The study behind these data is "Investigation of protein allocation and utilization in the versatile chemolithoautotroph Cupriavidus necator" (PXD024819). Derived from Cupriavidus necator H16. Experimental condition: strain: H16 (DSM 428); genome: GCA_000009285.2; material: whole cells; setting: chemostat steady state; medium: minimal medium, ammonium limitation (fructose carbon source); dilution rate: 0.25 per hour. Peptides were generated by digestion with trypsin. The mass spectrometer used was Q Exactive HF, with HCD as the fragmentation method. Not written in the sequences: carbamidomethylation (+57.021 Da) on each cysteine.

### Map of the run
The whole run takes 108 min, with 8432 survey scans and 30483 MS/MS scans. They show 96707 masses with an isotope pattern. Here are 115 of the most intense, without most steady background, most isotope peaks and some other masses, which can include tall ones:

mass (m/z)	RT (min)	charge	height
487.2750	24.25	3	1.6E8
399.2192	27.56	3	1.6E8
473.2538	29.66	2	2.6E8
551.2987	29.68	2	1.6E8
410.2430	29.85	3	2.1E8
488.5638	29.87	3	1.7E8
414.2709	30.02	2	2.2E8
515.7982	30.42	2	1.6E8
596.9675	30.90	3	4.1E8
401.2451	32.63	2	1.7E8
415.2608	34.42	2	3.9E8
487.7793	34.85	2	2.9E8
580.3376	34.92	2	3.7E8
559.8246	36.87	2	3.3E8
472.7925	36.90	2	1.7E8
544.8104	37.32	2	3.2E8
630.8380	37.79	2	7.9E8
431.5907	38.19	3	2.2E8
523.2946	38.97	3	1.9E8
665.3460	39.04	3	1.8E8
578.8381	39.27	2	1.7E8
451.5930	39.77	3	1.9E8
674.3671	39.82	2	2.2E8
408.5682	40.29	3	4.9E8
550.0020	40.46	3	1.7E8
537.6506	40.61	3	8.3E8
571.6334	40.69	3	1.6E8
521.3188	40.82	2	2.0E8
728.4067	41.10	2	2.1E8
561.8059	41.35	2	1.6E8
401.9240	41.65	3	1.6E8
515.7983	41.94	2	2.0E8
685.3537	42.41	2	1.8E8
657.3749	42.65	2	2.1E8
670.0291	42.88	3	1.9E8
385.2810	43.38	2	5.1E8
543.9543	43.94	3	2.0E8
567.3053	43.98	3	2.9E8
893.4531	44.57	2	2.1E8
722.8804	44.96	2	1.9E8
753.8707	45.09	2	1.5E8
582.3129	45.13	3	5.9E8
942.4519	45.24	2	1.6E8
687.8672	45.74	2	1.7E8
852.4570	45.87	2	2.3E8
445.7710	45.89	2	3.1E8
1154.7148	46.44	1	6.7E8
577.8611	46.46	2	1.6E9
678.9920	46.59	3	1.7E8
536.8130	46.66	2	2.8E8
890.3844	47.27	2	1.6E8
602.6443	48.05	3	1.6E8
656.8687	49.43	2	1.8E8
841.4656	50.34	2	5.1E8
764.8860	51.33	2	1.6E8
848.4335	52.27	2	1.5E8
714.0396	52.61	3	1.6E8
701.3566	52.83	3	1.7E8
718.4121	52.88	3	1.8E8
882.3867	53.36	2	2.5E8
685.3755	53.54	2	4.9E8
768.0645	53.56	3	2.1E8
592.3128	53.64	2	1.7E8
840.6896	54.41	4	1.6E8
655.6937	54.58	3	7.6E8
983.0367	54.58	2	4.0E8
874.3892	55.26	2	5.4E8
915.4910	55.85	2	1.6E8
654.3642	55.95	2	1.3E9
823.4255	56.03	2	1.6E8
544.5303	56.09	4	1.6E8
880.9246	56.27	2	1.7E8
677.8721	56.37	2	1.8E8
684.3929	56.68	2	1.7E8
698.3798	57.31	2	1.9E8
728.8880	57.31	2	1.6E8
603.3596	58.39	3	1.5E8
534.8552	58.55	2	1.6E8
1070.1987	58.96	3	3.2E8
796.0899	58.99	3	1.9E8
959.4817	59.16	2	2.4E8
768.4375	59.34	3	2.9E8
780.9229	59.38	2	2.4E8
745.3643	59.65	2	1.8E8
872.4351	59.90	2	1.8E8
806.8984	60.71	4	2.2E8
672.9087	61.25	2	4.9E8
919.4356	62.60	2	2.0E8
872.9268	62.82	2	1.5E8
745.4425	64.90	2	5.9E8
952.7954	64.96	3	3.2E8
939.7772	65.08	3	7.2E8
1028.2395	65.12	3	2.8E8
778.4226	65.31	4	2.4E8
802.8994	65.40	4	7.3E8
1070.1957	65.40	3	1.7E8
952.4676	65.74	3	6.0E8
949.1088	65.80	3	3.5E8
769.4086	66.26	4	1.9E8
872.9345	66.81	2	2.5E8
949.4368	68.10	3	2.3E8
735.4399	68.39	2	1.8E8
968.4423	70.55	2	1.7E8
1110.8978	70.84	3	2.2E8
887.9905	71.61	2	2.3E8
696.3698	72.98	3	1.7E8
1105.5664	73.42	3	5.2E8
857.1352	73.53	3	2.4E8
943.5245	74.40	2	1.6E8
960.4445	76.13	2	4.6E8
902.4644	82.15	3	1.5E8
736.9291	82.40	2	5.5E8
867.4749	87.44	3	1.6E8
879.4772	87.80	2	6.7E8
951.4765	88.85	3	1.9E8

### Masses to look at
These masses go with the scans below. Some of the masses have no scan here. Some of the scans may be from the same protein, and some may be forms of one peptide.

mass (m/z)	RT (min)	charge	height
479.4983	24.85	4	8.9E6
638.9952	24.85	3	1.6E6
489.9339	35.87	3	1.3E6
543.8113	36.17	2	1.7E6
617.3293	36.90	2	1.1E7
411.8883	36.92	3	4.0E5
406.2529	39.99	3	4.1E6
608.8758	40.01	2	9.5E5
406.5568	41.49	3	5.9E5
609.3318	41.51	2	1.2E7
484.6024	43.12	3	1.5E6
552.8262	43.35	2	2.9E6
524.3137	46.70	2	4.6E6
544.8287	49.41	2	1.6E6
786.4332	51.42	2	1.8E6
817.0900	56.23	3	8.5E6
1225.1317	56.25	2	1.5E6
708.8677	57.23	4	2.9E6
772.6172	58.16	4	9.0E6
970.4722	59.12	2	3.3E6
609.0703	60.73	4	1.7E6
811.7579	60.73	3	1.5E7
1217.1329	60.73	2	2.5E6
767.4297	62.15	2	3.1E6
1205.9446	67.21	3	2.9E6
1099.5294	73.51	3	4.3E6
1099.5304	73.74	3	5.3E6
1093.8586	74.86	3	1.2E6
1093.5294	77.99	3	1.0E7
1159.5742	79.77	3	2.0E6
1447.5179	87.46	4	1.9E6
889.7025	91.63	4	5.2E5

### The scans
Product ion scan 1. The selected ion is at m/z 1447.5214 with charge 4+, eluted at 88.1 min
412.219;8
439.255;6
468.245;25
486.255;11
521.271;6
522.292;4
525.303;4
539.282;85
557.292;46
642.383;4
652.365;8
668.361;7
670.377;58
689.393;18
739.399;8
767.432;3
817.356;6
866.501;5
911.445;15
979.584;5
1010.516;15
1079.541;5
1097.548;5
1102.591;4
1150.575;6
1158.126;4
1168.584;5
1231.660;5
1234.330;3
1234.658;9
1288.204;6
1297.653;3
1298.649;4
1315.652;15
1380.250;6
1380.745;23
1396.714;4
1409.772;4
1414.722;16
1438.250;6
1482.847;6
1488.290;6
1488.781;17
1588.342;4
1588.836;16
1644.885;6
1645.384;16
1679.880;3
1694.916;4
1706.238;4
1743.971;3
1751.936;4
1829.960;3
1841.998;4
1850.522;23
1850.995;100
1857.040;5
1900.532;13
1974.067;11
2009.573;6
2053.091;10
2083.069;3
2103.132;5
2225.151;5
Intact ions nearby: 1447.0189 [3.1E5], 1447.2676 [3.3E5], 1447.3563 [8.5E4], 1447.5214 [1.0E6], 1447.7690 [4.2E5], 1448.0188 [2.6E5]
Matched peaks: nothing assigned
Ranked matches: no reliable match

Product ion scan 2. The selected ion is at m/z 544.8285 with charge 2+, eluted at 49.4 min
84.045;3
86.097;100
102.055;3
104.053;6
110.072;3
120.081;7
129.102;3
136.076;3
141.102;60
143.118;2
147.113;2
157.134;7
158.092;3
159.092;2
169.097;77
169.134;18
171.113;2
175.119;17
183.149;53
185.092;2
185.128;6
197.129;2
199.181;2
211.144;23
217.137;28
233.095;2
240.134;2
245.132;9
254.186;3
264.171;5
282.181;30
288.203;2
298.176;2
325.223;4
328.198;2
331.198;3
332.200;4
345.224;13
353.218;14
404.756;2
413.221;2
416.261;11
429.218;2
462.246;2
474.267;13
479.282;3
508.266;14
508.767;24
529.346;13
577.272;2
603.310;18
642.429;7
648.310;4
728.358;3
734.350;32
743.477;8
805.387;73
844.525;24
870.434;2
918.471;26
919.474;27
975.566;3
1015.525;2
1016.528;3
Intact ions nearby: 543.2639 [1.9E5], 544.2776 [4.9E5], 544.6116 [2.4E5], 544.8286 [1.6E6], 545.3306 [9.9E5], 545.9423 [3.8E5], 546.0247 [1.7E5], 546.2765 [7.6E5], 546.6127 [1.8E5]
Matched peaks: 86.10: immonium L/I, 217.14: a2, 844.53: y8, 175.12: y1, 529.35: y5, 416.26: y4, 245.13: b2, 743.48: y7, 642.43: y6, 104.05: immonium M, 975.57: y9, 158.09: y1-NH3, 479.28: y9-H2O^2+, 429.22: b4-H2O, 288.20: y2
Ranked matches: {"IMTTLIGALR": "fairly confident", "IMTTLIAGLR": "doubtful"}
The peaks leave doubt about the order of one residue pair.
Source protein: Acetyl-CoA C-acyltransferase (H16_A0170, Q0KF99)

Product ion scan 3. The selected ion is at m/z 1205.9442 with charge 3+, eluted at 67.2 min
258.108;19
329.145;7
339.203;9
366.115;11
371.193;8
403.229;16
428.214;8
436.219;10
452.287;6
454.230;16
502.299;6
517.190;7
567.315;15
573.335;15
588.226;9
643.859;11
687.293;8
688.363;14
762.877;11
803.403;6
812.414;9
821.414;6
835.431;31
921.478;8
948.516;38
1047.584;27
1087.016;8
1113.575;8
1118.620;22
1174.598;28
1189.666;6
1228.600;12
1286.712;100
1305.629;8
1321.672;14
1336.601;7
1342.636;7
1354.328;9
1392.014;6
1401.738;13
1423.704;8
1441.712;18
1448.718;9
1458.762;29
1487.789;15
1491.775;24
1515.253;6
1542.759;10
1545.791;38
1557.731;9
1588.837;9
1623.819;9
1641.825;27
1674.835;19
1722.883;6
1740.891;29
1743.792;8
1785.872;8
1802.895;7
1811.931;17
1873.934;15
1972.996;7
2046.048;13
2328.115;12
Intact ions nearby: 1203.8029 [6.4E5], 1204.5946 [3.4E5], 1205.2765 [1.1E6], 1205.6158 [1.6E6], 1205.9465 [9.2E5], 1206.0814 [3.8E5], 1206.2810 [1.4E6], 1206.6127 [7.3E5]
Matched peaks: 1286.71: y13, 1545.79: y16, 948.52: y9, 835.43: y8, 1458.76: y15, 1740.89: b15, 1047.58: y10, 1641.83: b14, 1118.62: y11, 258.11: b2, 1674.84: y17, 1441.71: b12, 1811.93: b16, 454.23: b4-H2O, 403.23: y4, 1873.93: y19, 573.34: y6, 567.32: b5-H2O, 688.36: y7, 1401.74: y14, 2328.12: b21, 1228.60: b10, 762.88: b13-H2O^2+, 643.86: y13^2+, 1542.76: b13, 812.41: b14-H2O^2+, 339.20: PAAV internal, 1623.82: b14-H2O, 1113.58: b9, 371.19: b3, 1785.87: y18-NH3, 428.21: VAQE internal, 1423.70: b12-H2O, 1973.00: y20, 1342.64: b11, 1802.90: y18, 329.15: N(+0.98)NV internal, 452.29: PAAVI internal, 1515.25: y29^2+, 821.41: b14^2+, 502.30: y5, 1722.88: b15-H2O, 1189.67: y12
Ranked matches: {"EQLTIWGERN(+0.98)NVTVVAQESGDPAAVIFDAVNAAK isolated at M+2": "leaning", "EQLTIWGERNN(+0.98)VTVVAQESGDPAAVIFDAVNAAK isolated at M+2": "doubtful"}
Source protein: Signal recognition particle receptor FtsY (ftsY, Q0KEQ7)

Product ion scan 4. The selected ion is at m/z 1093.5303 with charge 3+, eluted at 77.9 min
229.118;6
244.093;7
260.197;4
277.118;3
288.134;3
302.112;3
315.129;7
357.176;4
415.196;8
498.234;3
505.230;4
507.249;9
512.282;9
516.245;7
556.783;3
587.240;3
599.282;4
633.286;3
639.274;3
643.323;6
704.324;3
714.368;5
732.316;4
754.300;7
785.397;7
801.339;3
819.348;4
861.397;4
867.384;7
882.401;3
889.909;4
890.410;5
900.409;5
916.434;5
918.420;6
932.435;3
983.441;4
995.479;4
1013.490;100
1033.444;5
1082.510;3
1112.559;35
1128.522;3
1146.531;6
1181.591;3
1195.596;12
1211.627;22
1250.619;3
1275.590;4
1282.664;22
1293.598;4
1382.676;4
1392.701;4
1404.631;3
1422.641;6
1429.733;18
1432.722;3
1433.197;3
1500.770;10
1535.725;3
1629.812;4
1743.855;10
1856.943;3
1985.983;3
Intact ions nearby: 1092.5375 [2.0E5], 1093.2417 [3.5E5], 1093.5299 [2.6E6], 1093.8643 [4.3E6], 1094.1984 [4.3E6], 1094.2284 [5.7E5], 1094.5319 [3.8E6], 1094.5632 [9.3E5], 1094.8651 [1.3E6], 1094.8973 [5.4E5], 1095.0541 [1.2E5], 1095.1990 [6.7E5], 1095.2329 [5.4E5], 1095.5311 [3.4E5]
Matched peaks: 1013.49: y9, 1112.56: y10, 1282.66: y12, 1211.63: y11, 1429.73: y13, 1500.77: y14, 1743.86: y16, 507.25: y9^2+, 512.28: y4, 415.20: b3, 244.09: NE internal, 516.25: b4, 785.40: y7, 315.13: NEA internal, 918.42: b8, 229.12: b2, 1146.53: b10, 1422.64: b12, 643.32: y5, 900.41: b8-H2O, 1033.44: b9, 916.43: y8, 357.18: EIN internal, 599.28: b5-H2O, 260.20: y2, 732.32: b6, 1293.60: b11, 995.48: y9-H2O, 505.23: DLFE internal, 1629.81: y15, 1275.59: b11-H2O, 819.35: b7, 288.13: WT internal, 1128.52: b10-H2O, 704.32: a6, 1856.94: y17, 277.12: FE internal, 302.11: DW internal, 498.23: b4-H2O, 801.34: b7-H2O, 1535.73: b13, 639.27: PMAAMH internal, 1404.63: b12-H2O, 1985.98: y18, 556.78: y10^2+
Ranked matches: {"LDWTTDSVDLFEINEAFAVVPMAAMHDLK": "confident"}
Source protein: Acetyl-CoA C-acyltransferase (H16_A0170, Q0KF99)

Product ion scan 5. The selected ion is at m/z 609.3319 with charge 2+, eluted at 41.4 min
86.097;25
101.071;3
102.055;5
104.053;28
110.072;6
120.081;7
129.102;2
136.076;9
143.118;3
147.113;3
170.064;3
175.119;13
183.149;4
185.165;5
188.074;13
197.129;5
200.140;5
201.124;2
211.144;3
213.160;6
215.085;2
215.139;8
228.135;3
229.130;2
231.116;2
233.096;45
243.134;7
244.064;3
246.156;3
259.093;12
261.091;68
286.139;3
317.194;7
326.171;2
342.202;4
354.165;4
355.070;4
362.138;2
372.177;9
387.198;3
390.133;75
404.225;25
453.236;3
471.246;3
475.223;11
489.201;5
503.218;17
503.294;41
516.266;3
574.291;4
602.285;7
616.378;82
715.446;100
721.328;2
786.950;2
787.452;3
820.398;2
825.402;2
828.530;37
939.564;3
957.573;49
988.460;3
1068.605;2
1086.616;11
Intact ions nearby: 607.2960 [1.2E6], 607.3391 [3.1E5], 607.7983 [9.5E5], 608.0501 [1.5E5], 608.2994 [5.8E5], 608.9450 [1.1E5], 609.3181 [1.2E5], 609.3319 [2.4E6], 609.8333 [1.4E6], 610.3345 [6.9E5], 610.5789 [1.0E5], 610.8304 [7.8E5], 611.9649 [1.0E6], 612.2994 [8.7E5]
Matched peaks: 715.45: y7, 616.38: y6, 390.13: b3, 261.09: b2, 957.57: y9, 233.10: a2, 503.29: y5, 828.53: y8, 104.05: immonium M, 86.10: immonium L/I, 404.23: y4, 503.22: b4, 175.12: y1, 259.09: EE internal, 1086.62: y10, 475.22: a4, 372.18: EEI internal, 215.14: EI-CO internal, 243.13: EI internal, 602.29: b5, 317.19: y3, 213.16: IV internal, 185.17: IV-CO internal, 102.06: immonium E, 354.17: EEI-H2O internal, 342.20: EIV internal, 574.29: a5, 387.20: y4-NH3, 939.56: y9-H2O, 471.25: EEIV internal, 246.16: y2, 362.14: a3, 1068.61: y10-H2O, 229.13: y2-NH3
Ranked matches: {"MEEIVIVSAAR": "confident"}
Source protein: Acetyl-CoA C-acyltransferase (H16_A0170, Q0KF99)

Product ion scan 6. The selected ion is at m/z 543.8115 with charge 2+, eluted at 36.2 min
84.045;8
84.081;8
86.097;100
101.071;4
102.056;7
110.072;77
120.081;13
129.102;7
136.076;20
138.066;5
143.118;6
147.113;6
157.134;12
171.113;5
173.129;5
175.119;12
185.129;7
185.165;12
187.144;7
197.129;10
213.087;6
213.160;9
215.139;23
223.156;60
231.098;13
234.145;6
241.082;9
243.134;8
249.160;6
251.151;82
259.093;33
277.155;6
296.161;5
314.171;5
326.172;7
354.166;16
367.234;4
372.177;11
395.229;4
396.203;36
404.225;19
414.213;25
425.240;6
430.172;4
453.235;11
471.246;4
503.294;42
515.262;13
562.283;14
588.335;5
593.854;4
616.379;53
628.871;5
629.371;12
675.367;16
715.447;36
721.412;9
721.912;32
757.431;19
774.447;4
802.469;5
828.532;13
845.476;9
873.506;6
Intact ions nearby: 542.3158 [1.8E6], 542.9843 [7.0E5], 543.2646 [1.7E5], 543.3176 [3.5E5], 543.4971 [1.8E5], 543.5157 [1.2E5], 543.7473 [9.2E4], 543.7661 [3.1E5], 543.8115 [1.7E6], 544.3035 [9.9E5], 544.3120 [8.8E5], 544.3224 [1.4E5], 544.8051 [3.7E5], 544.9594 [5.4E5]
Relative to scan 5, the neutral mass is about 131.04 Da lighter. Shared peaks include that scan's y1, y4, y5, y6, y7 and y8. Shifted by that mass: scan 5's b3 to 259.09 (b2 here), b4 to 372.18 (b3 here), b5 to 471.25 (b4 here).
Matched peaks: 86.10: immonium L/I, 616.38: y6, 503.29: y5, 715.45: y7, 259.09: b2, 404.23: y4, 354.17: b3-H2O, 231.10: a2, 828.53: y8, 175.12: y1, 372.18: b3, 453.24: b4-H2O, 241.08: b2-H2O, 84.05: immonium E-H2O, 102.06: a1, 471.25: b4
Ranked matches: {"EEIVIVSAAR": "confident"}
Source protein: Acetyl-CoA C-acyltransferase (H16_A0170, Q0KF99)
Likely co-fragmented peptide: EIAVLGGDVSK, charge 2, m/z 544.30; its peaks: 147.11: y1, 234.15: y2, 243.13: b2, 314.17: b3, 562.28: y6, 675.37: y7, 845.48: y9

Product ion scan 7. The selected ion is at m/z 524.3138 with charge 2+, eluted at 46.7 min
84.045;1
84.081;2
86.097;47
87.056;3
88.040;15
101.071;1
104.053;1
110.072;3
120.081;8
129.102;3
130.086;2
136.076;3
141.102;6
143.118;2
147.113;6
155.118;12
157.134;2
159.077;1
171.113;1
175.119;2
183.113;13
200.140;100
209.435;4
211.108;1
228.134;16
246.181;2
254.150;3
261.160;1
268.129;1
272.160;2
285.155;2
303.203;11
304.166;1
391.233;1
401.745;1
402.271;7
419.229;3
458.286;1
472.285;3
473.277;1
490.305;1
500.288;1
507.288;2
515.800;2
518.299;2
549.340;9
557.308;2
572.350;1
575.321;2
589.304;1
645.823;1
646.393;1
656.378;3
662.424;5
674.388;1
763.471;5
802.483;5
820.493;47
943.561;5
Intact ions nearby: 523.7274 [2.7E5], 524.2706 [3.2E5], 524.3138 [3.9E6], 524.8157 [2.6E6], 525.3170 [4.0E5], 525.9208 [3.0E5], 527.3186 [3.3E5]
Matched peaks: 200.14: a2, 820.49: y8, 86.10: immonium L/I, 228.13: b2, 303.20: y3, 549.34: y5, 120.08: immonium F, 402.27: y4, 147.11: y1, 802.48: y8-H2O, 662.42: y6, 763.47: y7, 87.06: a1, 419.23: GTLF internal, 129.10: y1-H2O, 254.15: IGT-H2O internal, 130.09: y1-NH3, 272.16: IGT internal, 515.80: precursor-NH3^2+, 143.12: IG-CO internal, 246.18: y2, 285.16: b3, 84.08: immonium K-NH3, 268.13: b3-NH3, 458.29: y9-H2O^2+, 211.11: b2-NH3, 261.16: LF internal, 171.11: IG internal, 401.75: y8-H2O^2+, 159.08: GT internal, 304.17: FVG internal
Ranked matches: {"NIGTLFVGVK": "confident"}
Source protein: Signal recognition particle receptor FtsY (ftsY, Q0KEQ7)

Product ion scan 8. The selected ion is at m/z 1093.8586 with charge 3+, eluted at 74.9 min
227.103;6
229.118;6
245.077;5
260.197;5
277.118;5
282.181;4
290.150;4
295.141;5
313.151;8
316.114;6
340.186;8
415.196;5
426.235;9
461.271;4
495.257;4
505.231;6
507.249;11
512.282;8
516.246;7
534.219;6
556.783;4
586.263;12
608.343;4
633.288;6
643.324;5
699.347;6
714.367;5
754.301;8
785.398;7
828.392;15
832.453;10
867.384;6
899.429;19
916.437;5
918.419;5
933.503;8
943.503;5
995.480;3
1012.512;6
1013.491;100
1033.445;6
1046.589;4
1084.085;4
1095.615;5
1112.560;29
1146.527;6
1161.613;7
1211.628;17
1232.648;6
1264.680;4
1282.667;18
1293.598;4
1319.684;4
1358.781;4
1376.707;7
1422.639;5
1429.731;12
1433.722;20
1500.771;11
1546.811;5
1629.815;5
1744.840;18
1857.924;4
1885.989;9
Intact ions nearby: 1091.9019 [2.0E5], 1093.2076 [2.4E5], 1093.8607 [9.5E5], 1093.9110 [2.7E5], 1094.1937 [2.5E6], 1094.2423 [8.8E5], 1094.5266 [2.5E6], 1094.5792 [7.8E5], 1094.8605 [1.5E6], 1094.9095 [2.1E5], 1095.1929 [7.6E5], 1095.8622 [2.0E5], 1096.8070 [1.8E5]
Relative to scan 4, the neutral mass is about 0.98 Da heavier. Recurring here: scan 4's y9^2+, y10, y10^2+, y11, y12, y13, y14 and y15. Shifted by that mass: scan 4's y16 to 1744.84, y17 to 1857.92.
Matched peaks: 1013.49: y9, 1112.56: y10, 1744.84: y16, 1282.67: y12, 1211.63: y11, 1429.73: y13, 507.25: y9^2+, 1500.77: y14, 512.28: y4, 785.40: y7, 516.25: b4, 316.11: N(+0.98)EA internal, 229.12: b2, 1146.53: b10, 505.23: DLFE internal, 1033.45: b9, 714.37: y6, 415.20: b3, 643.32: y5, 918.42: b8, 916.44: y8, 277.12: FE internal, 245.08: N(+0.98)E internal, 1629.82: y15, 1422.64: b12, 260.20: y2, 495.26: y4-NH3, 1857.92: y17, 290.15: AFA internal, 1293.60: b11, 556.78: y10^2+, 995.48: y9-H2O
Ranked matches: {"LDWTTDSVDLFEIN(+0.98)EAFAVVPMAAMHDLK": "confident"}
Source protein: Acetyl-CoA C-acyltransferase (H16_A0170, Q0KF99)

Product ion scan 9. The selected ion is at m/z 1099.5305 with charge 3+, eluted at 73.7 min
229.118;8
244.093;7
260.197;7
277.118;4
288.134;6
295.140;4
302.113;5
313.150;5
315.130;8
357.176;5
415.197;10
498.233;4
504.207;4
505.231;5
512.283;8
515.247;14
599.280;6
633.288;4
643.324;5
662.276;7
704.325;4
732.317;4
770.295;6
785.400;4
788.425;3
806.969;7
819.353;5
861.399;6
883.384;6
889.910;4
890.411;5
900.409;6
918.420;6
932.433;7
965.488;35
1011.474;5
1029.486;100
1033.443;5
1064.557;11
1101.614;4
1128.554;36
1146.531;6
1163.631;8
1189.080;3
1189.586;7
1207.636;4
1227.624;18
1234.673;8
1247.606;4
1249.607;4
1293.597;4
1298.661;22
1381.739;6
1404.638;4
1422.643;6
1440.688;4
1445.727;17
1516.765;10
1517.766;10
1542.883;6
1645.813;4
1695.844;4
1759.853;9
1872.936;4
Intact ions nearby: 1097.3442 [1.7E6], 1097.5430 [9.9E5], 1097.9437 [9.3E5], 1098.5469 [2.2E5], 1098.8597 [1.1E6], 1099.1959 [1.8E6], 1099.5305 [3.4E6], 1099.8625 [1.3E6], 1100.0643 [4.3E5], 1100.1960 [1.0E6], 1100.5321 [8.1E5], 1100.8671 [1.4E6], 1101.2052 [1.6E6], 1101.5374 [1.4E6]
Matched peaks: 1029.49: y9, 1128.55: y10, 965.49: y9-CH4SO, 1298.66: y12, 1227.62: y11, 1445.73: y13, 515.25: y9^2+, 1064.56: y10-CH4SO, 1517.77: y14 M+1, 415.20: b3, 1516.77: y14, 1759.85: y16, 1163.63: y11-CH4SO, 512.28: y4, 229.12: b2, 315.13: NEA internal, 244.09: NE internal, 1189.59: y21^2+ M+1, 932.43: y8, 260.20: y2, 900.41: b8-H2O, 1422.64: b12, 1381.74: y13-CH4SO, 288.13: WT internal, 1146.53: b10, 918.42: b8, 599.28: b5-H2O, 1033.44: b9, 505.23: DLFE internal, 643.32: y5, 357.18: EIN internal, 819.35: b7, 1011.47: y9-H2O, 302.11: DW internal, 704.33: a6, 785.40: y7, 1645.81: y15, 732.32: b6, 498.23: b4-H2O, 1440.69: y26^2+, 277.12: FE internal, 1404.64: b12-H2O, 1293.60: b11, 1695.84: y16-CH4SO, 504.21: DWTT internal, 1872.94: y17, 1189.08: y21^2+
Ranked matches: {"LDWTTDSVDLFEINEAFAVVPM(+15.99)AAMHDLK isolated at M+2": "confident"}
Source protein: Acetyl-CoA C-acyltransferase (H16_A0170, Q0KF99)

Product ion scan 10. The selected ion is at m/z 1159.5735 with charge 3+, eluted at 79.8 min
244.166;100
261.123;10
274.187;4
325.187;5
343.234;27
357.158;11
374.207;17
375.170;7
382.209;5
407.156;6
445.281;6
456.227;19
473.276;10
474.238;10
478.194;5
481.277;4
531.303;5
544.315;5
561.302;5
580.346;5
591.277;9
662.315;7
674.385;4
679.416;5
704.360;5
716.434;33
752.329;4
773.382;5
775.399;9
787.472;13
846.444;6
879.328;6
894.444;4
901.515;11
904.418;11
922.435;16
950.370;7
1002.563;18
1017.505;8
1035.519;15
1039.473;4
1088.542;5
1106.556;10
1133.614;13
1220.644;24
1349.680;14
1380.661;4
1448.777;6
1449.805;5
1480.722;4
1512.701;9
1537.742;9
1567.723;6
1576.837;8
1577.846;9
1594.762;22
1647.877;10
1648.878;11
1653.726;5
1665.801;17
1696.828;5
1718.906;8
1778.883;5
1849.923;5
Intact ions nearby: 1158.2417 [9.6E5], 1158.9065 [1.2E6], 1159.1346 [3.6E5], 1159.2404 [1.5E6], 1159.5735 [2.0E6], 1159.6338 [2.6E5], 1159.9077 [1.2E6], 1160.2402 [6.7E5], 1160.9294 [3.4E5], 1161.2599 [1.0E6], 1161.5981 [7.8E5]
Matched peaks: 244.17: y2, 716.43: y6, 343.23: y3, 1220.64: y11, 1594.76: y15, 456.23: b5-H2O, 1002.56: y9, 1665.80: y16, 374.21: PYL internal, 922.44: b9, 1035.52: b10, 1349.68: y12, 1133.61: y10, 787.47: y7, 904.42: b9-H2O, 901.52: y8, 357.16: b4-H2O, 261.12: PY internal, 1106.56: b11, 474.24: b5, 473.28: PYLV internal, 1537.74: y14, 1512.70: b15, 1017.51: b10-H2O, 375.17: b4, 407.16: GSFD internal, 1778.88: y17, 1088.54: b11-H2O, 1696.83: b17, 1849.92: y18, 752.33: b7, 894.44: a9, 1480.72: y13
Ranked matches: {"AAMTVYDGLIAGSFDIAIAGGMESMTNAPYLVPK isolated at M+2": "confident"}
Source protein: Acetyl-CoA C-acyltransferase (H16_A0170, Q0KF99)

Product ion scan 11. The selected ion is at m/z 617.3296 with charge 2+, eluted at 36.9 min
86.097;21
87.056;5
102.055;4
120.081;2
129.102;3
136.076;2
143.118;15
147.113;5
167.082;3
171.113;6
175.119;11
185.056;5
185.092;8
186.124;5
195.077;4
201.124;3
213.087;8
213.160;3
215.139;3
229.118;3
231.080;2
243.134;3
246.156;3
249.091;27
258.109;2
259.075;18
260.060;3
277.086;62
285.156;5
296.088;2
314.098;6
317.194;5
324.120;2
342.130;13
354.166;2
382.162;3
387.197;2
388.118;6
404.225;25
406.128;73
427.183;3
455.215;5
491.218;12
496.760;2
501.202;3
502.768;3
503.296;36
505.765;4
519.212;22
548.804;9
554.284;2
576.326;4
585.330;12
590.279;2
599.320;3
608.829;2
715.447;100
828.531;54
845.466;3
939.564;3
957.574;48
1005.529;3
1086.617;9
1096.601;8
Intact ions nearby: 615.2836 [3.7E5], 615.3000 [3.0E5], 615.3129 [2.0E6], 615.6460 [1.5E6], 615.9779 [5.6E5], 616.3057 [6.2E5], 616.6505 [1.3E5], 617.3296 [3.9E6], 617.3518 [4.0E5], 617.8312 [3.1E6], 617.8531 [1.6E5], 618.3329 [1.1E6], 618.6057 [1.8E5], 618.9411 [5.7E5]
Relative to scan 5, the neutral mass is about 16.00 Da heavier. The peaks in common include that scan's y2, y3, y4, y5, y7, y8, y9 and y10. Moved by the same mass: that scan's b2 to 277.09, b3 to 406.13, b4 to 519.21.
Matched peaks: 715.45: y7, 406.13: b3, 277.09: b2, 828.53: y8, 957.57: y9, 503.30: y5, 249.09: a2, 404.23: y4, 519.21: b4, 86.10: immonium L/I, 259.08: b2-H2O, 342.13: b3-CH4SO, 491.22: a4, 585.33: precursor-CH4SO^2+, 175.12: y1, 1086.62: y10, 213.09: b2-CH4SO, 388.12: b3-H2O, 317.19: y3, 455.22: b4-CH4SO, 102.06: immonium E, 939.56: y9-H2O, 501.20: b4-H2O, 246.16: y2, 243.13: EI internal, 213.16: IV internal, 215.14: EI-CO internal, 554.28: b5-CH4SO, 387.20: y4-NH3
Ranked matches: {"M(+15.99)EEIVIVSAAR": "confident"}
Source protein: Acetyl-CoA C-acyltransferase (H16_A0170, Q0KF99)

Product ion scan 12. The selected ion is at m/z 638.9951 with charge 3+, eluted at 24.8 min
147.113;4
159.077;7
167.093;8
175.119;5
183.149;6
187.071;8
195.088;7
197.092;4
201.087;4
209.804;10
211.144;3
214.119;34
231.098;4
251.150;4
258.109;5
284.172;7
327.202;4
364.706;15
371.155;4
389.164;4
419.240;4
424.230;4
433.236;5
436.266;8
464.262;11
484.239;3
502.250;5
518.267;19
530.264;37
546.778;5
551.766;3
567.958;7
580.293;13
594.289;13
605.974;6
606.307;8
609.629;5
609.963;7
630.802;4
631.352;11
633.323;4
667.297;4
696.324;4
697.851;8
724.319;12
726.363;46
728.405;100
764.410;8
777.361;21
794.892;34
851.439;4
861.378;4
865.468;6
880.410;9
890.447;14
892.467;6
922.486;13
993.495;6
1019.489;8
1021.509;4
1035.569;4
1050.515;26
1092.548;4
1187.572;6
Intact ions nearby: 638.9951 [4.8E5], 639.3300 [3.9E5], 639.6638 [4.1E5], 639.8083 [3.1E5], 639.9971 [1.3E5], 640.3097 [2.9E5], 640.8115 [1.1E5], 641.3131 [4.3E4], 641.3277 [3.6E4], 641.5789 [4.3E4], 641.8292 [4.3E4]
Matched peaks: 728.41: y8, 726.36: y16^2+, 530.26: y17^3+, 794.89: y17^2+, 214.12: b2, 1050.52: b11, 518.27: y6, 364.71: y8^2+, 922.49: y10, 594.29: b12^2+, 631.35: y7, 464.26: b4, 880.41: b9, 606.31: y19^3+ M+1, 436.27: a4, 167.09: HG-CO internal, 697.85: y15^2+, 159.08: AS internal, 195.09: HG internal, 567.96: y18^3+, 605.97: y19^3+, 183.15: PI-CO internal, 993.50: b10, 1187.57: b12, 865.47: y9, 433.24: y9^2+, 175.12: y1, 851.44: y18^2+, 633.32: precursor-NH3^3+, 197.09: b2-NH3, 424.23: y9-H2O^2+, 1035.57: y11, 327.20: b3, 251.15: IH internal, 211.14: PI internal
Ranked matches: {"VNIHGGACALGHPIGASGAR": "confident"}
Source protein: Acetyl-CoA C-acyltransferase (H16_A0170, Q0KF99)
Likely co-fragmented peptide: GEAEQFYAVHK, charge 2, m/z 639.81; its peaks: 147.11: y1, 187.07: b2, 258.11: b3, 284.17: y2, 764.41: y6, 892.47: y7, 1021.51: y8, 1092.55: y9

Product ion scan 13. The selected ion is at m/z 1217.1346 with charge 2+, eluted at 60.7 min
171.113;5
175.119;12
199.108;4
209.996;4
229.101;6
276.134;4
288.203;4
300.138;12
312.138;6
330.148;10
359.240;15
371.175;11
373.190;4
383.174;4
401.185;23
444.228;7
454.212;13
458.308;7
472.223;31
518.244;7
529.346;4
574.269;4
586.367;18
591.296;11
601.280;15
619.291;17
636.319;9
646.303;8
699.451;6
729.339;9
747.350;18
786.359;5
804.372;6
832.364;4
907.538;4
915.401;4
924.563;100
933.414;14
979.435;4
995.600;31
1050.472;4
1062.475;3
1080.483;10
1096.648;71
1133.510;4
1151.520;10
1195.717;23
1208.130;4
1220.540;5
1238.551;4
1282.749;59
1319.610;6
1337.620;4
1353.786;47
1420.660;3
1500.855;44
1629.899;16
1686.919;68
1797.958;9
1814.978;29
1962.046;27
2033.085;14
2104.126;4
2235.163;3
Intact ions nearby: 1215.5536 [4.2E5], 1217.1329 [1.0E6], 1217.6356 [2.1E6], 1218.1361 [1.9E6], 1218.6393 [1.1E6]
Matched peaks: 924.56: y9, 1096.65: y11, 1686.92: y17, 1282.75: y13, 1353.79: y14, 1500.86: y15, 995.60: y10, 472.22: b5, 1814.98: y18, 1962.05: y19, 401.19: b4, 1195.72: y12, 747.35: b7, 586.37: y6, 619.29: b6, 1629.90: y16, 359.24: y3, 601.28: b6-H2O, 933.41: b9, 2033.09: y20, 454.21: b5-H2O, 175.12: y1, 300.14: PMA internal, 371.18: PMAA internal, 591.30: a6, 1080.48: b10, 330.15: b3, 1151.52: b11, 729.34: b7-H2O, 1797.96: y18-NH3, 646.30: PMAAFQ internal, 518.24: PMAAF internal, 444.23: a5, 458.31: y4, 699.45: y7, 312.14: b3-H2O, 229.10: PM internal, 1319.61: b13-H2O, 804.37: b8, 1220.54: b12-H2O, 171.11: a2, 786.36: b8-H2O, 2104.13: y21, 199.11: b2, 373.19: a4, 276.13: FQ internal, 288.20: y2, 915.40: b9-H2O, 1337.62: b13, 1133.51: b11-H2O, 383.17: b4-H2O, 1238.55: b12, 529.35: y5, 907.54: y9-NH3, 1208.13: precursor-H2O^2+, 1062.48: b10-H2O, 2235.16: y22, 1420.66: b14-H2O
Ranked matches: {"TPMAAFQGEFASVTAPQLGAVAIR": "confident"}
Source protein: Acetyl-CoA C-acyltransferase (H16_A0170, Q0KF99)

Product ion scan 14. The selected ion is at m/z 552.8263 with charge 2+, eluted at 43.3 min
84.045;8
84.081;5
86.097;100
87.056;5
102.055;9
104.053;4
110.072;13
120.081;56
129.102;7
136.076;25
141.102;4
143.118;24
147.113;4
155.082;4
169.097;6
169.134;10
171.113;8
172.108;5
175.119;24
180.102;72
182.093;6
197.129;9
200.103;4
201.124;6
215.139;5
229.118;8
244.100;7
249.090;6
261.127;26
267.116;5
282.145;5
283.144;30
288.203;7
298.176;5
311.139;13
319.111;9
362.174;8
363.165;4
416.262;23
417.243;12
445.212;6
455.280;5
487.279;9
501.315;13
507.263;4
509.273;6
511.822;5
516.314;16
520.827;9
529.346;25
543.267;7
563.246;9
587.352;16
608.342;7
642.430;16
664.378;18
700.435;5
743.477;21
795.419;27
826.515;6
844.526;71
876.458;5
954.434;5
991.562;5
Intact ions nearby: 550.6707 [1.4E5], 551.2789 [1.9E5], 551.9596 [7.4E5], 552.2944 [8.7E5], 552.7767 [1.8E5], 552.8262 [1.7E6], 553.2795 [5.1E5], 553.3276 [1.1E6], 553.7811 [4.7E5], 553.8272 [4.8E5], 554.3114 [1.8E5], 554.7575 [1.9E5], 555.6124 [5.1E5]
Relative to scan 2, this peptide measures about 16.00 Da heavier. Shared peaks include that scan's y1, y2, y4, y5, y6, y7 and y8. Moved by the same mass: that scan's b2 to 261.13, y9 to 991.56.
Matched peaks: 86.10: immonium L/I, 844.53: y8, 261.13: b2, 529.35: y5, 175.12: y1, 416.26: y4, 743.48: y7, 642.43: y6, 520.83: precursor-CH4SO^2+, 197.13: b2-CH4SO, 487.28: y9-H2O^2+, 362.17: b3, 288.20: y2, 445.21: b4-H2O, 826.52: y8-H2O, 298.18: b3-CH4SO, 991.56: y9, 104.05: immonium M
Ranked matches: {"IM(+15.99)TTLIGALR": "confident"}
Source protein: Acetyl-CoA C-acyltransferase (H16_A0170, Q0KF99)

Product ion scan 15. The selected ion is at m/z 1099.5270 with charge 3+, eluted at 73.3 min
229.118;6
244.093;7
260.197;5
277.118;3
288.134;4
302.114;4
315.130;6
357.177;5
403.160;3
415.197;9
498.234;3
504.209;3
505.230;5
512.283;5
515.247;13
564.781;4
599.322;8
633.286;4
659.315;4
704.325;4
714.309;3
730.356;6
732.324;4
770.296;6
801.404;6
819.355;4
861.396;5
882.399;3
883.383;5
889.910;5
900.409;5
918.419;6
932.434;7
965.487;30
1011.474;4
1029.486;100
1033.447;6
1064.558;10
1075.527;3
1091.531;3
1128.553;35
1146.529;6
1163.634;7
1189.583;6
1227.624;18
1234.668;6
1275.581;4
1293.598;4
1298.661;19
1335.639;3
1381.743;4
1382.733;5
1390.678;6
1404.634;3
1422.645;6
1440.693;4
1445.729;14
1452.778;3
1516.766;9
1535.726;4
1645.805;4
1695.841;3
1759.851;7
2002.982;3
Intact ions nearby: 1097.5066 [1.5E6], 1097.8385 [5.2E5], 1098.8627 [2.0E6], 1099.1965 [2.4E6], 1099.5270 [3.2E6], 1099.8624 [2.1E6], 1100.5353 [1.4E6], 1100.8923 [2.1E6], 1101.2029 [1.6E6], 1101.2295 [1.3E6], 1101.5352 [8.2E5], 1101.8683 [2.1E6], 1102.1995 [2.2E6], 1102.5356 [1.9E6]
Matched peaks: 1029.49: y9, 1128.55: y10, 965.49: y9-CH4SO, 1298.66: y12, 1227.62: y11, 1445.73: y13, 515.25: y9^2+, 1064.56: y10-CH4SO, 1516.77: y14, 415.20: b3, 932.43: y8, 244.09: NE internal, 1759.85: y16, 1422.65: b12, 730.36: y6, 918.42: b8, 315.13: NEA internal, 1234.67: y12-CH4SO, 229.12: b2, 1146.53: b10, 1033.45: b9, 900.41: b8-H2O, 512.28: y4, 357.18: EIN internal, 260.20: y2, 505.23: DLFE internal, 659.32: y5, 1293.60: b11, 819.36: b7, 1011.47: y9-H2O, 732.32: b6, 1645.81: y15, 302.11: DW internal, 564.78: y10^2+, 1535.73: b13, 288.13: WT internal, 704.33: a6, 1440.69: y26^2+, 1275.58: b11-H2O, 504.21: DWTT internal, 277.12: FE internal, 498.23: b4-H2O, 1404.63: b12-H2O, 714.31: b6-H2O, 403.16: DWT internal
Ranked matches: {"LDWTTDSVDLFEINEAFAVVPMAAM(+15.99)HDLK isolated at M+2": "fairly confident", "LDWTTDSVDLFEIN(+0.98)EAFAVVPMAAM(+15.99)HDLK isolated at M+1": "doubtful"}
Deamidation and a 13C precursor both add about 1 Da.
Source protein: Acetyl-CoA C-acyltransferase (H16_A0170, Q0KF99)

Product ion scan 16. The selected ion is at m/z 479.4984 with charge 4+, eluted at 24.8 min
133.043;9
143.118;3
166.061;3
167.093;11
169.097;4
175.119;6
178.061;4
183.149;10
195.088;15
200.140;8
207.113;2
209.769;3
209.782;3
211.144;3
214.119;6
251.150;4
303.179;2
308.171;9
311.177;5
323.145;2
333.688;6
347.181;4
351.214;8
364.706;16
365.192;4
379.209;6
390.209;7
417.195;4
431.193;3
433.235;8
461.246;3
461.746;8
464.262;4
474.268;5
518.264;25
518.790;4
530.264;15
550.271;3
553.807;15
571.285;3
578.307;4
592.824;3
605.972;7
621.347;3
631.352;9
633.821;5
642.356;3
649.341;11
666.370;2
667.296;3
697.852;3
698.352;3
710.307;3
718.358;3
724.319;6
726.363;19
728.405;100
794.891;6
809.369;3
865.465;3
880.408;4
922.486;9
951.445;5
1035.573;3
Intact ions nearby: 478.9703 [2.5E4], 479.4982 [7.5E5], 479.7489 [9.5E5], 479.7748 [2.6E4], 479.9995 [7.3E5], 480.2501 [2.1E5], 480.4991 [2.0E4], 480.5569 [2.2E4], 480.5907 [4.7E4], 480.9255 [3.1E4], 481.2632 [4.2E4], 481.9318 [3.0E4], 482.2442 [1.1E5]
Same neutral mass as scan 12, at another charge and at about the same time. Shared peaks include that scan's y9^2+, y10, y11, y15^2+, y16^2+, y17^2+, y17^3+ and y19^3+.
Matched peaks: 728.41: y8, 518.26: y6, 726.36: y16^2+, 364.71: y8^2+, 530.26: y17^3+, 553.81: y12^2+, 195.09: HG internal, 167.09: HG-CO internal, 649.34: b7, 183.15: PI-CO internal, 308.17: IHG internal, 631.35: y7, 133.04: immonium C(cam), 922.49: y10, 433.24: y9^2+, 461.75: y10^2+, 605.97: y19^3+, 390.21: y4, 794.89: y17^2+, 379.21: ALGH internal, 214.12: b2, 175.12: y1, 633.82: y13^2+, 251.15: IH internal, 578.31: b6, 464.26: b4, 880.41: b9, 365.19: NIH internal, 621.35: a7, 698.35: y15^2+ M+1, 809.37: b8, 865.47: y9, 211.14: PI internal, 1035.57: y11, 461.25: y5, 697.85: y15^2+, 303.18: y3, 323.15: HGGA internal
Ranked matches: {"VNIHGGACALGHPIGASGAR": "confident"}
Source protein: Acetyl-CoA C-acyltransferase (H16_A0170, Q0KF99)

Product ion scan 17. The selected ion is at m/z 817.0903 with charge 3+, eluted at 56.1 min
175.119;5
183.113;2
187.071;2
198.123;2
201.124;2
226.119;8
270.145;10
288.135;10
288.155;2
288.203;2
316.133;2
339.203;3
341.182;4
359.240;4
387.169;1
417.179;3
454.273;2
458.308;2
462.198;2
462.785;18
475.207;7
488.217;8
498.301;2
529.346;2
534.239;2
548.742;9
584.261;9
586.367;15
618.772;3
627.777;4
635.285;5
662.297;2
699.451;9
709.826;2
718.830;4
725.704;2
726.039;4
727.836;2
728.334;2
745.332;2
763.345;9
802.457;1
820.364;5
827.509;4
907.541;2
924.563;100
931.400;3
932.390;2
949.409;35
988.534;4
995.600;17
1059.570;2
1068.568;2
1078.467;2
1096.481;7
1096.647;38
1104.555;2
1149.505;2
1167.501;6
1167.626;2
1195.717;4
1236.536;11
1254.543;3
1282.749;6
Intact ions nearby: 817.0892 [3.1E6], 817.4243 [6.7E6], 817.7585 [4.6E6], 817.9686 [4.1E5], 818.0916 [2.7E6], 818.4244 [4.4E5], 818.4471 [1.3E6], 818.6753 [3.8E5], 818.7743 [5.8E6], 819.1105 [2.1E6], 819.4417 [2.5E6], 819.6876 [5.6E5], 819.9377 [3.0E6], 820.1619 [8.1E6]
Against scan 13, this peptide measures about 15.99 Da heavier. The peaks in common include scan 13's y5, y6, y7, y9, y10, y11, y12 and y13. Shifted by that mass: scan 13's b4 to 417.18, b5 to 488.22, b6 to 635.29, b7 to 763.35, b8 to 820.36.
Matched peaks: 924.56: y9, 1096.65: y11, 949.41: b9, 462.79: y9^2+, 995.60: y10, 586.37: y6, 1236.54: b12-H2O, 270.15: TAP internal, 699.45: y7, 763.35: b7, 488.22: b5, 226.12: PQ internal, 1096.48: b10, 1282.75: y13, 635.29: b6, 175.12: y1, 820.36: b8, 827.51: y8, 1195.72: y12, 359.24: y3, 931.40: b9-H2O, 1254.54: b12, 417.18: b4, 339.20: PQL internal, 183.11: VT-H2O internal, 932.39: b9-NH3, 187.07: GE internal, 288.20: y2, 1149.51: b11-H2O, 454.27: y9-NH3^2+, 458.31: y4, 745.33: b7-H2O, 907.54: y9-NH3, 534.24: PM(+15.99)AAF internal, 201.12: VT internal, 316.13: PM(+15.99)A internal, 662.30: PM(+15.99)AAFQ internal, 529.35: y5, 288.16: SVT internal, 498.30: y10^2+, 462.20: FQGE internal, 1078.47: b10-H2O, 198.12: PQ-CO internal, 387.17: PM(+15.99)AA internal
Ranked matches: {"TPM(+15.99)AAFQGEFASVTAPQLGAVAIR": "fairly confident"}
Source protein: Acetyl-CoA C-acyltransferase (H16_A0170, Q0KF99)

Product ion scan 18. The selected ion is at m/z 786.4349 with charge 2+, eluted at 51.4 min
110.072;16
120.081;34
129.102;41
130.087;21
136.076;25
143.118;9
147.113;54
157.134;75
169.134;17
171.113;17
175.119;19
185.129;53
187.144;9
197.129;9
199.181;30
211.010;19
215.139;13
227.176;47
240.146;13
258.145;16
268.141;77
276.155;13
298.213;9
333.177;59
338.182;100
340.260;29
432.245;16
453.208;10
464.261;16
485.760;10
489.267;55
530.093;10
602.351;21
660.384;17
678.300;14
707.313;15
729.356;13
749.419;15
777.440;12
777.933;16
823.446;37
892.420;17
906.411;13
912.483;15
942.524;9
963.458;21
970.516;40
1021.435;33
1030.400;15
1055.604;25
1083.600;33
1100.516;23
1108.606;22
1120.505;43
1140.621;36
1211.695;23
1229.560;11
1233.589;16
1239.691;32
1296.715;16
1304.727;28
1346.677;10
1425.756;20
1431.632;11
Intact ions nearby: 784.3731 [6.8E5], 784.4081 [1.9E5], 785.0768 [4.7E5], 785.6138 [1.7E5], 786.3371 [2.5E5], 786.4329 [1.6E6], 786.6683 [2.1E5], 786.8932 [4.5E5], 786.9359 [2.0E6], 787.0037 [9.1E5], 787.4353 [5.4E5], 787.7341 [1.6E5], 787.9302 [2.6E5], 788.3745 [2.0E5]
Matched peaks: 268.14: b2, 333.18: y3, 489.27: y5, 147.11: y1, 129.10: y1-H2O, 970.52: b8, 823.45: b7, 1140.62: b10, 120.08: immonium F, 1083.60: b9, 1239.69: b11, 1304.73: y12, 1055.60: a9, 136.08: immonium Y, 1211.70: a11, 1108.61: y10, 130.09: y1-NH3, 602.35: y6, 1425.76: b13, 169.13: PV-CO internal, 171.11: IG internal, 660.38: b6, 1296.72: b12, 464.26: b4, 432.25: y4, 258.15: y2-H2O, 749.42: y7, 912.48: y8, 240.15: a2, 276.16: y2, 485.76: b8^2+, 197.13: PV internal, 942.52: a8, 143.12: IG-CO internal
Ranked matches: {"(-17.03)-QRPVPVYFIGVGEK": "confident"}
Source protein: Signal recognition particle receptor FtsY (ftsY, Q0KEQ7)
Likely co-fragmented peptide: LLLIVDEVQTGCGR, charge 2, m/z 786.92; its peaks: 175.12: y1, 227.18: b2, 340.26: b3, 678.30: y6, 906.41: y8, 1021.44: y9, 1120.51: y10, 1233.59: y11, 1346.68: y12

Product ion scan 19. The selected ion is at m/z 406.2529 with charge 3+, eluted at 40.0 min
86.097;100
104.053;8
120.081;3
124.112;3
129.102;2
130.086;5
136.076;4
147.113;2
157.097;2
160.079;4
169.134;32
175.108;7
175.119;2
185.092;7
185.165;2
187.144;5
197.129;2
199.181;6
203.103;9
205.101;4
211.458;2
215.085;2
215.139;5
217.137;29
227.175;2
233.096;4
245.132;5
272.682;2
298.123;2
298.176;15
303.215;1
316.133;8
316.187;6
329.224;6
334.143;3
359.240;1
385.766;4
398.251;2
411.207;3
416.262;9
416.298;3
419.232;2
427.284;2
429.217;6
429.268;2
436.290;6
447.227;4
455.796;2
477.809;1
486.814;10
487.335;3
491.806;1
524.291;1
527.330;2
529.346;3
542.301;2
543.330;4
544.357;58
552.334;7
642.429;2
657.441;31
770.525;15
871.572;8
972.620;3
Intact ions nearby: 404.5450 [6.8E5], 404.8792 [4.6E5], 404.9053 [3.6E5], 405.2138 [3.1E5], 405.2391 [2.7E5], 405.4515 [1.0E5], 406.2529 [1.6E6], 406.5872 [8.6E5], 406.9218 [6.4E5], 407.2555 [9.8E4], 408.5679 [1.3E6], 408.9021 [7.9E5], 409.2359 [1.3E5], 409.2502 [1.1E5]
Compared with scan 2, this peptide measures about 128.09 Da heavier. Recurring here: that scan's b2. Moved by the same mass: scan 2's y1 to 303.22 (y2 here), y2 to 416.30 (y3 here), y4 to 544.36 (y5 here), y5 to 657.44 (y6 here), y6 to 770.53 (y7 here).
Matched peaks: 86.10: immonium L/I, 544.36: y5, 657.44: y6, 217.14: a2, 770.53: y7, 298.18: TTL-H2O internal, 486.81: y9^2+, 203.10: TT internal, 316.13: MTT-H2O internal, 871.57: y8, 104.05: immonium M, 185.09: TT-H2O internal, 175.11: TT-CO internal, 552.33: y10^2+, 316.19: TTL internal, 429.22: b4-H2O, 436.29: y8^2+, 199.18: LI-CO internal, 329.22: y6^2+, 187.14: TL-CO internal, 245.13: b2, 215.14: TL internal, 130.09: y1-NH3, 543.33: y10-H2O^2+, 233.10: MT internal, 385.77: y7^2+, 205.10: MT-CO internal, 447.23: b4, 487.34: y4, 334.14: MTT internal, 416.30: y3, 972.62: y9, 272.68: y5^2+, 419.23: a4, 215.09: MT-H2O internal, 147.11: y1, 427.28: y8-H2O^2+, 227.18: LI internal, 542.30: b5-H2O, 527.33: y5-NH3, 197.13: TL-H2O internal, 398.25: GALR internal, 129.10: y1-H2O, 429.27: TTLI internal, 303.22: y2, 477.81: y9-H2O^2+
Ranked matches: {"IMTTLIGALRK": "confident"}
Source protein: Acetyl-CoA C-acyltransferase (H16_A0170, Q0KF99)

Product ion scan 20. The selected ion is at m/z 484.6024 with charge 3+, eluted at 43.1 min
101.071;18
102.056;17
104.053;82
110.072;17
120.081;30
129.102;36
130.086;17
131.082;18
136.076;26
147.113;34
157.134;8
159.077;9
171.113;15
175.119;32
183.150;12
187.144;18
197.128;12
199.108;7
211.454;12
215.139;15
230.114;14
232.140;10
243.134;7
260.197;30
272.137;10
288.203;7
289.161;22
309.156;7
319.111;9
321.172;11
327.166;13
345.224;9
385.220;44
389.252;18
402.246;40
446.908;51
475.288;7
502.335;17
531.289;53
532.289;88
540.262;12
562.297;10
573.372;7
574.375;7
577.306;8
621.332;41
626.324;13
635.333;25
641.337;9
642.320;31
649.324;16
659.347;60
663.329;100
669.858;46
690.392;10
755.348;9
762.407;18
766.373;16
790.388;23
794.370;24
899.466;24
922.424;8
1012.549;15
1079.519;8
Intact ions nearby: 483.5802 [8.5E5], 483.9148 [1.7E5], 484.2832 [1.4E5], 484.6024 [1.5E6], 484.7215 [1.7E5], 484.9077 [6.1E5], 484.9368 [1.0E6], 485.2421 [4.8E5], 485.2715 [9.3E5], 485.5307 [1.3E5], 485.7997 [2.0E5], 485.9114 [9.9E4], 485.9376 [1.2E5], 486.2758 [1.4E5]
Matched peaks: 532.29: b9^2+, 104.05: immonium M, 446.91: y11^3+, 669.86: y11^2+, 621.33: y10^2+, 402.25: b7^2+, 129.10: y1-H2O, 147.11: y1, 260.20: y2, 899.47: y7, 101.07: immonium Q, 762.41: y6, 130.09: y1-NH3, 110.07: immonium H, 102.06: immonium E, 649.32: y5, 1012.55: y8, 327.17: PTQ internal, 183.15: a2, 562.30: y9-NH3^2+, 690.39: b6, 577.31: PTQLH internal, 309.16: PTQ-H2O internal
Ranked matches: {"LPTQLHLMEELK": "confident"}
Source protein: Signal recognition particle receptor FtsY (ftsY, Q0KEQ7)

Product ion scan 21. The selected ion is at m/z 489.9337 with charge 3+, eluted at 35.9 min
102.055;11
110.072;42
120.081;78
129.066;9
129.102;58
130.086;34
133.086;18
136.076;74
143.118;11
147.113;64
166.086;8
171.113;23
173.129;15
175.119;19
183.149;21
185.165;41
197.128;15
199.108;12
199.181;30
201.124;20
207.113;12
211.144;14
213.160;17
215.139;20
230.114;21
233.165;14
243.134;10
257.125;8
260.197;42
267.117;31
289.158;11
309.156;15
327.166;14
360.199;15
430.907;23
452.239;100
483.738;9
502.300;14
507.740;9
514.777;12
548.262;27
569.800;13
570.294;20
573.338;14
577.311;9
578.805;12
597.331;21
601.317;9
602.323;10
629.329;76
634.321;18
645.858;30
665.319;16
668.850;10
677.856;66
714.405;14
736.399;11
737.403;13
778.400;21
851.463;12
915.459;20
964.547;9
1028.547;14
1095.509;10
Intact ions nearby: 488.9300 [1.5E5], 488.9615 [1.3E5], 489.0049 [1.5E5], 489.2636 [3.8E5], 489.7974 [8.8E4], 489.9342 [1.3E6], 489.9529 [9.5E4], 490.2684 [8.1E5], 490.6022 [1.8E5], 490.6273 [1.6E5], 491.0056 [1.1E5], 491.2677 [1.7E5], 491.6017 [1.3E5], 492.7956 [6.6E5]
Against scan 20, this peptide measures about 15.99 Da heavier. Shared peaks include scan 20's y1 and y2. Shifted by that mass, divided by the ion's charge: that scan's y5 to 665.32, y6 to 778.40, y7 to 915.46, y8 to 1028.55, y10^2+ to 629.33.
Matched peaks: 452.24: y11^3+, 629.33: y10^2+, 677.86: y11^2+, 147.11: y1, 129.10: y1-H2O, 260.20: y2, 110.07: immonium H, 130.09: y1-NH3, 645.86: y11-CH4SO^2+, 778.40: y6, 597.33: y10-CH4SO^2+, 183.15: a2, 915.46: y7, 570.29: y9-NH3^2+, 665.32: y5, 309.16: PTQ-H2O internal, 327.17: PTQ internal, 211.14: b2, 714.41: y6-CH4SO, 1028.55: y8, 569.80: y9-H2O^2+, 514.78: y8^2+, 578.81: y9^2+, 851.46: y7-CH4SO, 102.06: immonium E, 668.85: y11-H2O^2+, 964.55: y8-CH4SO, 577.31: PTQLH internal, 601.32: y5-CH4SO
Ranked matches: {"LPTQLHLM(+15.99)EELK": "confident"}
Source protein: Signal recognition particle receptor FtsY (ftsY, Q0KEQ7)

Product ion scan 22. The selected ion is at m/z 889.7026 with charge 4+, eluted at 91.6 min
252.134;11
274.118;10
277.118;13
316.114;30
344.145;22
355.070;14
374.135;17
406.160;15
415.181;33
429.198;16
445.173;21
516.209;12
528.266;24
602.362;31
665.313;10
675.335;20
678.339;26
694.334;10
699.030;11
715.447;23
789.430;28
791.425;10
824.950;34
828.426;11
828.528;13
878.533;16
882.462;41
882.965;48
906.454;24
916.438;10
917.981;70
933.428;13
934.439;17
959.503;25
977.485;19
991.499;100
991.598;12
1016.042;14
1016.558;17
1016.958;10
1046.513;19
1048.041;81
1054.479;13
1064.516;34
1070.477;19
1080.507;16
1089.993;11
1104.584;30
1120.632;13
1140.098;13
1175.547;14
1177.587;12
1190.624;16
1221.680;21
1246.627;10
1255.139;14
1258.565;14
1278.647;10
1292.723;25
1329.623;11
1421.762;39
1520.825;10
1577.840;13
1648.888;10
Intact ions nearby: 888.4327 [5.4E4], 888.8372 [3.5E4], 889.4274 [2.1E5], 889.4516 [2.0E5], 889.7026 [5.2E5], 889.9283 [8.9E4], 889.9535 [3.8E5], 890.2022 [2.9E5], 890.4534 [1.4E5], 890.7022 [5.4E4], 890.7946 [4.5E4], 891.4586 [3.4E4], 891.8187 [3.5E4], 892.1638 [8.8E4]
Matched peaks: 991.50: y18^2+, 1048.04: y19^2+, 917.98: y17^2+, 882.97: y16^2+ M+1, 882.46: y16^2+, 1421.76: y12, 824.95: y15^2+, 415.18: b4, 602.36: y5, 316.11: DEA internal, 1104.58: y20^2+, 789.43: y14^2+, 959.50: y18-CH4SO^2+, 1292.72: y11, 528.27: b5, 715.45: y6, 344.15: b3, 1221.68: y10, 675.34: b6, 1046.51: b9, 934.44: b8 M+1, 429.20: DEAL internal, 1190.62: y22^2+, 406.16: FEE internal, 1175.55: b10, 1255.14: y23^2+, 1016.04: y19-CH4SO^2+, 1120.63: y9, 1577.84: y14, 828.53: y7, 933.43: b8, 1140.10: y21^2+, 277.12: FE internal, 991.60: y8, 1329.62: b12-H2O, 699.03: y19^3+, 1246.63: y23-NH3^2+, 1648.89: y15, 1520.83: y13
Ranked matches: {"VDEALFEELETALLM(+15.99)ADAGVEATEYLLGELRK isolated at M+1": "confident"}
Source protein: Signal recognition particle receptor FtsY (ftsY, Q0KEQ7)

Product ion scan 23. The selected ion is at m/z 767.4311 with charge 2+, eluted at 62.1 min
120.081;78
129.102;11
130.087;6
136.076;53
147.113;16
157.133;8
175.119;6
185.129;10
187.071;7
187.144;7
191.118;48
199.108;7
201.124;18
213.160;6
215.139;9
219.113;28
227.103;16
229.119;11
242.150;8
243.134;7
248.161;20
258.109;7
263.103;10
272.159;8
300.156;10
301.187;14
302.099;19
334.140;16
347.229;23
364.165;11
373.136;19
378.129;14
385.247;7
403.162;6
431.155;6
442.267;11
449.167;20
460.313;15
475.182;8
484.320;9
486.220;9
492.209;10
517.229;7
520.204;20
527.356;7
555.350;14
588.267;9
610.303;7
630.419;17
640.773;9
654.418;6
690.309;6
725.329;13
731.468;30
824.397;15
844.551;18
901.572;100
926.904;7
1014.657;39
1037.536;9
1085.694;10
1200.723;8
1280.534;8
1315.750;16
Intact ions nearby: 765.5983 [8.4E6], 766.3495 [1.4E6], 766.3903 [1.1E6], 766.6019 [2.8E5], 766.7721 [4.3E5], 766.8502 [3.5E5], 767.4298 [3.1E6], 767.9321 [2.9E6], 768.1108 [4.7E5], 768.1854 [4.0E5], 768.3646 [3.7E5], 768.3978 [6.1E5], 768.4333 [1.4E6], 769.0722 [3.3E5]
Matched peaks: 901.57: y9, 120.08: immonium F, 191.12: a2, 1014.66: y10, 731.47: y7, 219.11: b2, 347.23: y3, 248.16: y2, 449.17: b4, 520.20: b5, 302.10: DDA internal, 201.12: VT internal, 844.55: y8, 630.42: y6, 1315.75: y13, 147.11: y1, 334.14: b3, 460.31: y4, 378.13: FDD internal, 129.10: y1-H2O, 300.16: DAL internal, 1085.69: y11, 492.21: a5, 185.13: AL internal, 263.10: FD internal, 215.14: LT internal, 272.16: GLT internal, 1200.72: y12, 157.13: AL-CO internal, 242.15: ALG internal, 187.07: DA internal, 187.14: LT-CO internal, 385.25: LGLT internal, 431.16: b4-H2O, 213.16: IV internal, 690.31: b7, 130.09: y1-NH3
Ranked matches: {"AFDDALGLTGLIVTK": "confident"}
Source protein: Signal recognition particle receptor FtsY (ftsY, Q0KEQ7)

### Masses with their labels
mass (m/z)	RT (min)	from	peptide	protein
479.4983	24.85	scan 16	VNIHGGACALGHPIGASGAR	Acetyl-CoA C-acyltransferase (Q0KF99)
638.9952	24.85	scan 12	VNIHGGACALGHPIGASGAR	Acetyl-CoA C-acyltransferase (Q0KF99)
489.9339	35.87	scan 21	LPTQLHLM(+15.99)EELK	ftsY
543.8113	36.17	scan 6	EEIVIVSAAR	Acetyl-CoA C-acyltransferase (Q0KF99)
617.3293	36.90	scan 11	M(+15.99)EEIVIVSAAR	Acetyl-CoA C-acyltransferase (Q0KF99)
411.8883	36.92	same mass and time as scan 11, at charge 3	M(+15.99)EEIVIVSAAR	Acetyl-CoA C-acyltransferase (Q0KF99)
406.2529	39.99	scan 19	IMTTLIGALRK	Acetyl-CoA C-acyltransferase (Q0KF99)
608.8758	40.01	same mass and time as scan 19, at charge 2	IMTTLIGALRK	Acetyl-CoA C-acyltransferase (Q0KF99)
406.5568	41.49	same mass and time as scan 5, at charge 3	MEEIVIVSAAR	Acetyl-CoA C-acyltransferase (Q0KF99)
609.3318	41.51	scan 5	MEEIVIVSAAR	Acetyl-CoA C-acyltransferase (Q0KF99)
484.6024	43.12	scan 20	LPTQLHLMEELK	ftsY
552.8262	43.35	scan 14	IM(+15.99)TTLIGALR	Acetyl-CoA C-acyltransferase (Q0KF99)
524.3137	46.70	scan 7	NIGTLFVGVK	ftsY
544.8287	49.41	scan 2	IMTTLIGALR	Acetyl-CoA C-acyltransferase (Q0KF99)
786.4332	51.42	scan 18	(-17.03)-QRPVPVYFIGVGEK	ftsY
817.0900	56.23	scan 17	TPM(+15.99)AAFQGEFASVTAPQLGAVAIR	Acetyl-CoA C-acyltransferase (Q0KF99)
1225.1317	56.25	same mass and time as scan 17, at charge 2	TPM(+15.99)AAFQGEFASVTAPQLGAVAIR	Acetyl-CoA C-acyltransferase (Q0KF99)
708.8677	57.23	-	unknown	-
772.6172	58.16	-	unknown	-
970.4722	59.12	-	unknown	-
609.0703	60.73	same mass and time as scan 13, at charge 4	TPMAAFQGEFASVTAPQLGAVAIR	Acetyl-CoA C-acyltransferase (Q0KF99)
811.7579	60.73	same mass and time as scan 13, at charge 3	TPMAAFQGEFASVTAPQLGAVAIR	Acetyl-CoA C-acyltransferase (Q0KF99)
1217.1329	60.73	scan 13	TPMAAFQGEFASVTAPQLGAVAIR	Acetyl-CoA C-acyltransferase (Q0KF99)
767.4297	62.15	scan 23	AFDDALGLTGLIVTK	ftsY
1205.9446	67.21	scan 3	EQLTIWGERN(+0.98)NVTVVAQESGDPAAVIFDAVNAAK isolated at M+2 (uncertain)	ftsY
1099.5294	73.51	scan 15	LDWTTDSVDLFEINEAFAVVPMAAM(+15.99)HDLK isolated at M+2	Acetyl-CoA C-acyltransferase (Q0KF99)
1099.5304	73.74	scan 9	LDWTTDSVDLFEINEAFAVVPM(+15.99)AAMHDLK isolated at M+2	Acetyl-CoA C-acyltransferase (Q0KF99)
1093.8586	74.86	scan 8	LDWTTDSVDLFEIN(+0.98)EAFAVVPMAAMHDLK	Acetyl-CoA C-acyltransferase (Q0KF99)
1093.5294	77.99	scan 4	LDWTTDSVDLFEINEAFAVVPMAAMHDLK	Acetyl-CoA C-acyltransferase (Q0KF99)
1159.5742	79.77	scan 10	AAMTVYDGLIAGSFDIAIAGGMESMTNAPYLVPK isolated at M+2	Acetyl-CoA C-acyltransferase (Q0KF99)
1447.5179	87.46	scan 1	unknown	-
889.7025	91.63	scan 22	VDEALFEELETALLM(+15.99)ADAGVEATEYLLGELRK isolated at M+1	ftsY

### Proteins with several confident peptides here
- Scans 2, 4, 5, 6, 8, 9, 10, 11, 12, 13, 14, 15, 16, 17 and 19: 8 peptides of Acetyl-CoA C-acyltransferase (H16_A0170, Q0KF99). These scans cover residues 1-35, 94-127, 303-331 and 337-367 of its 392 residues.
- Scans 3, 7, 18, 20, 21, 22 and 23: 6 peptides of Signal recognition particle receptor FtsY (ftsY, Q0KEQ7). These scans cover residues 106-147, 231-264, 279-290, 325-339 and 355-368 of its 386 residues.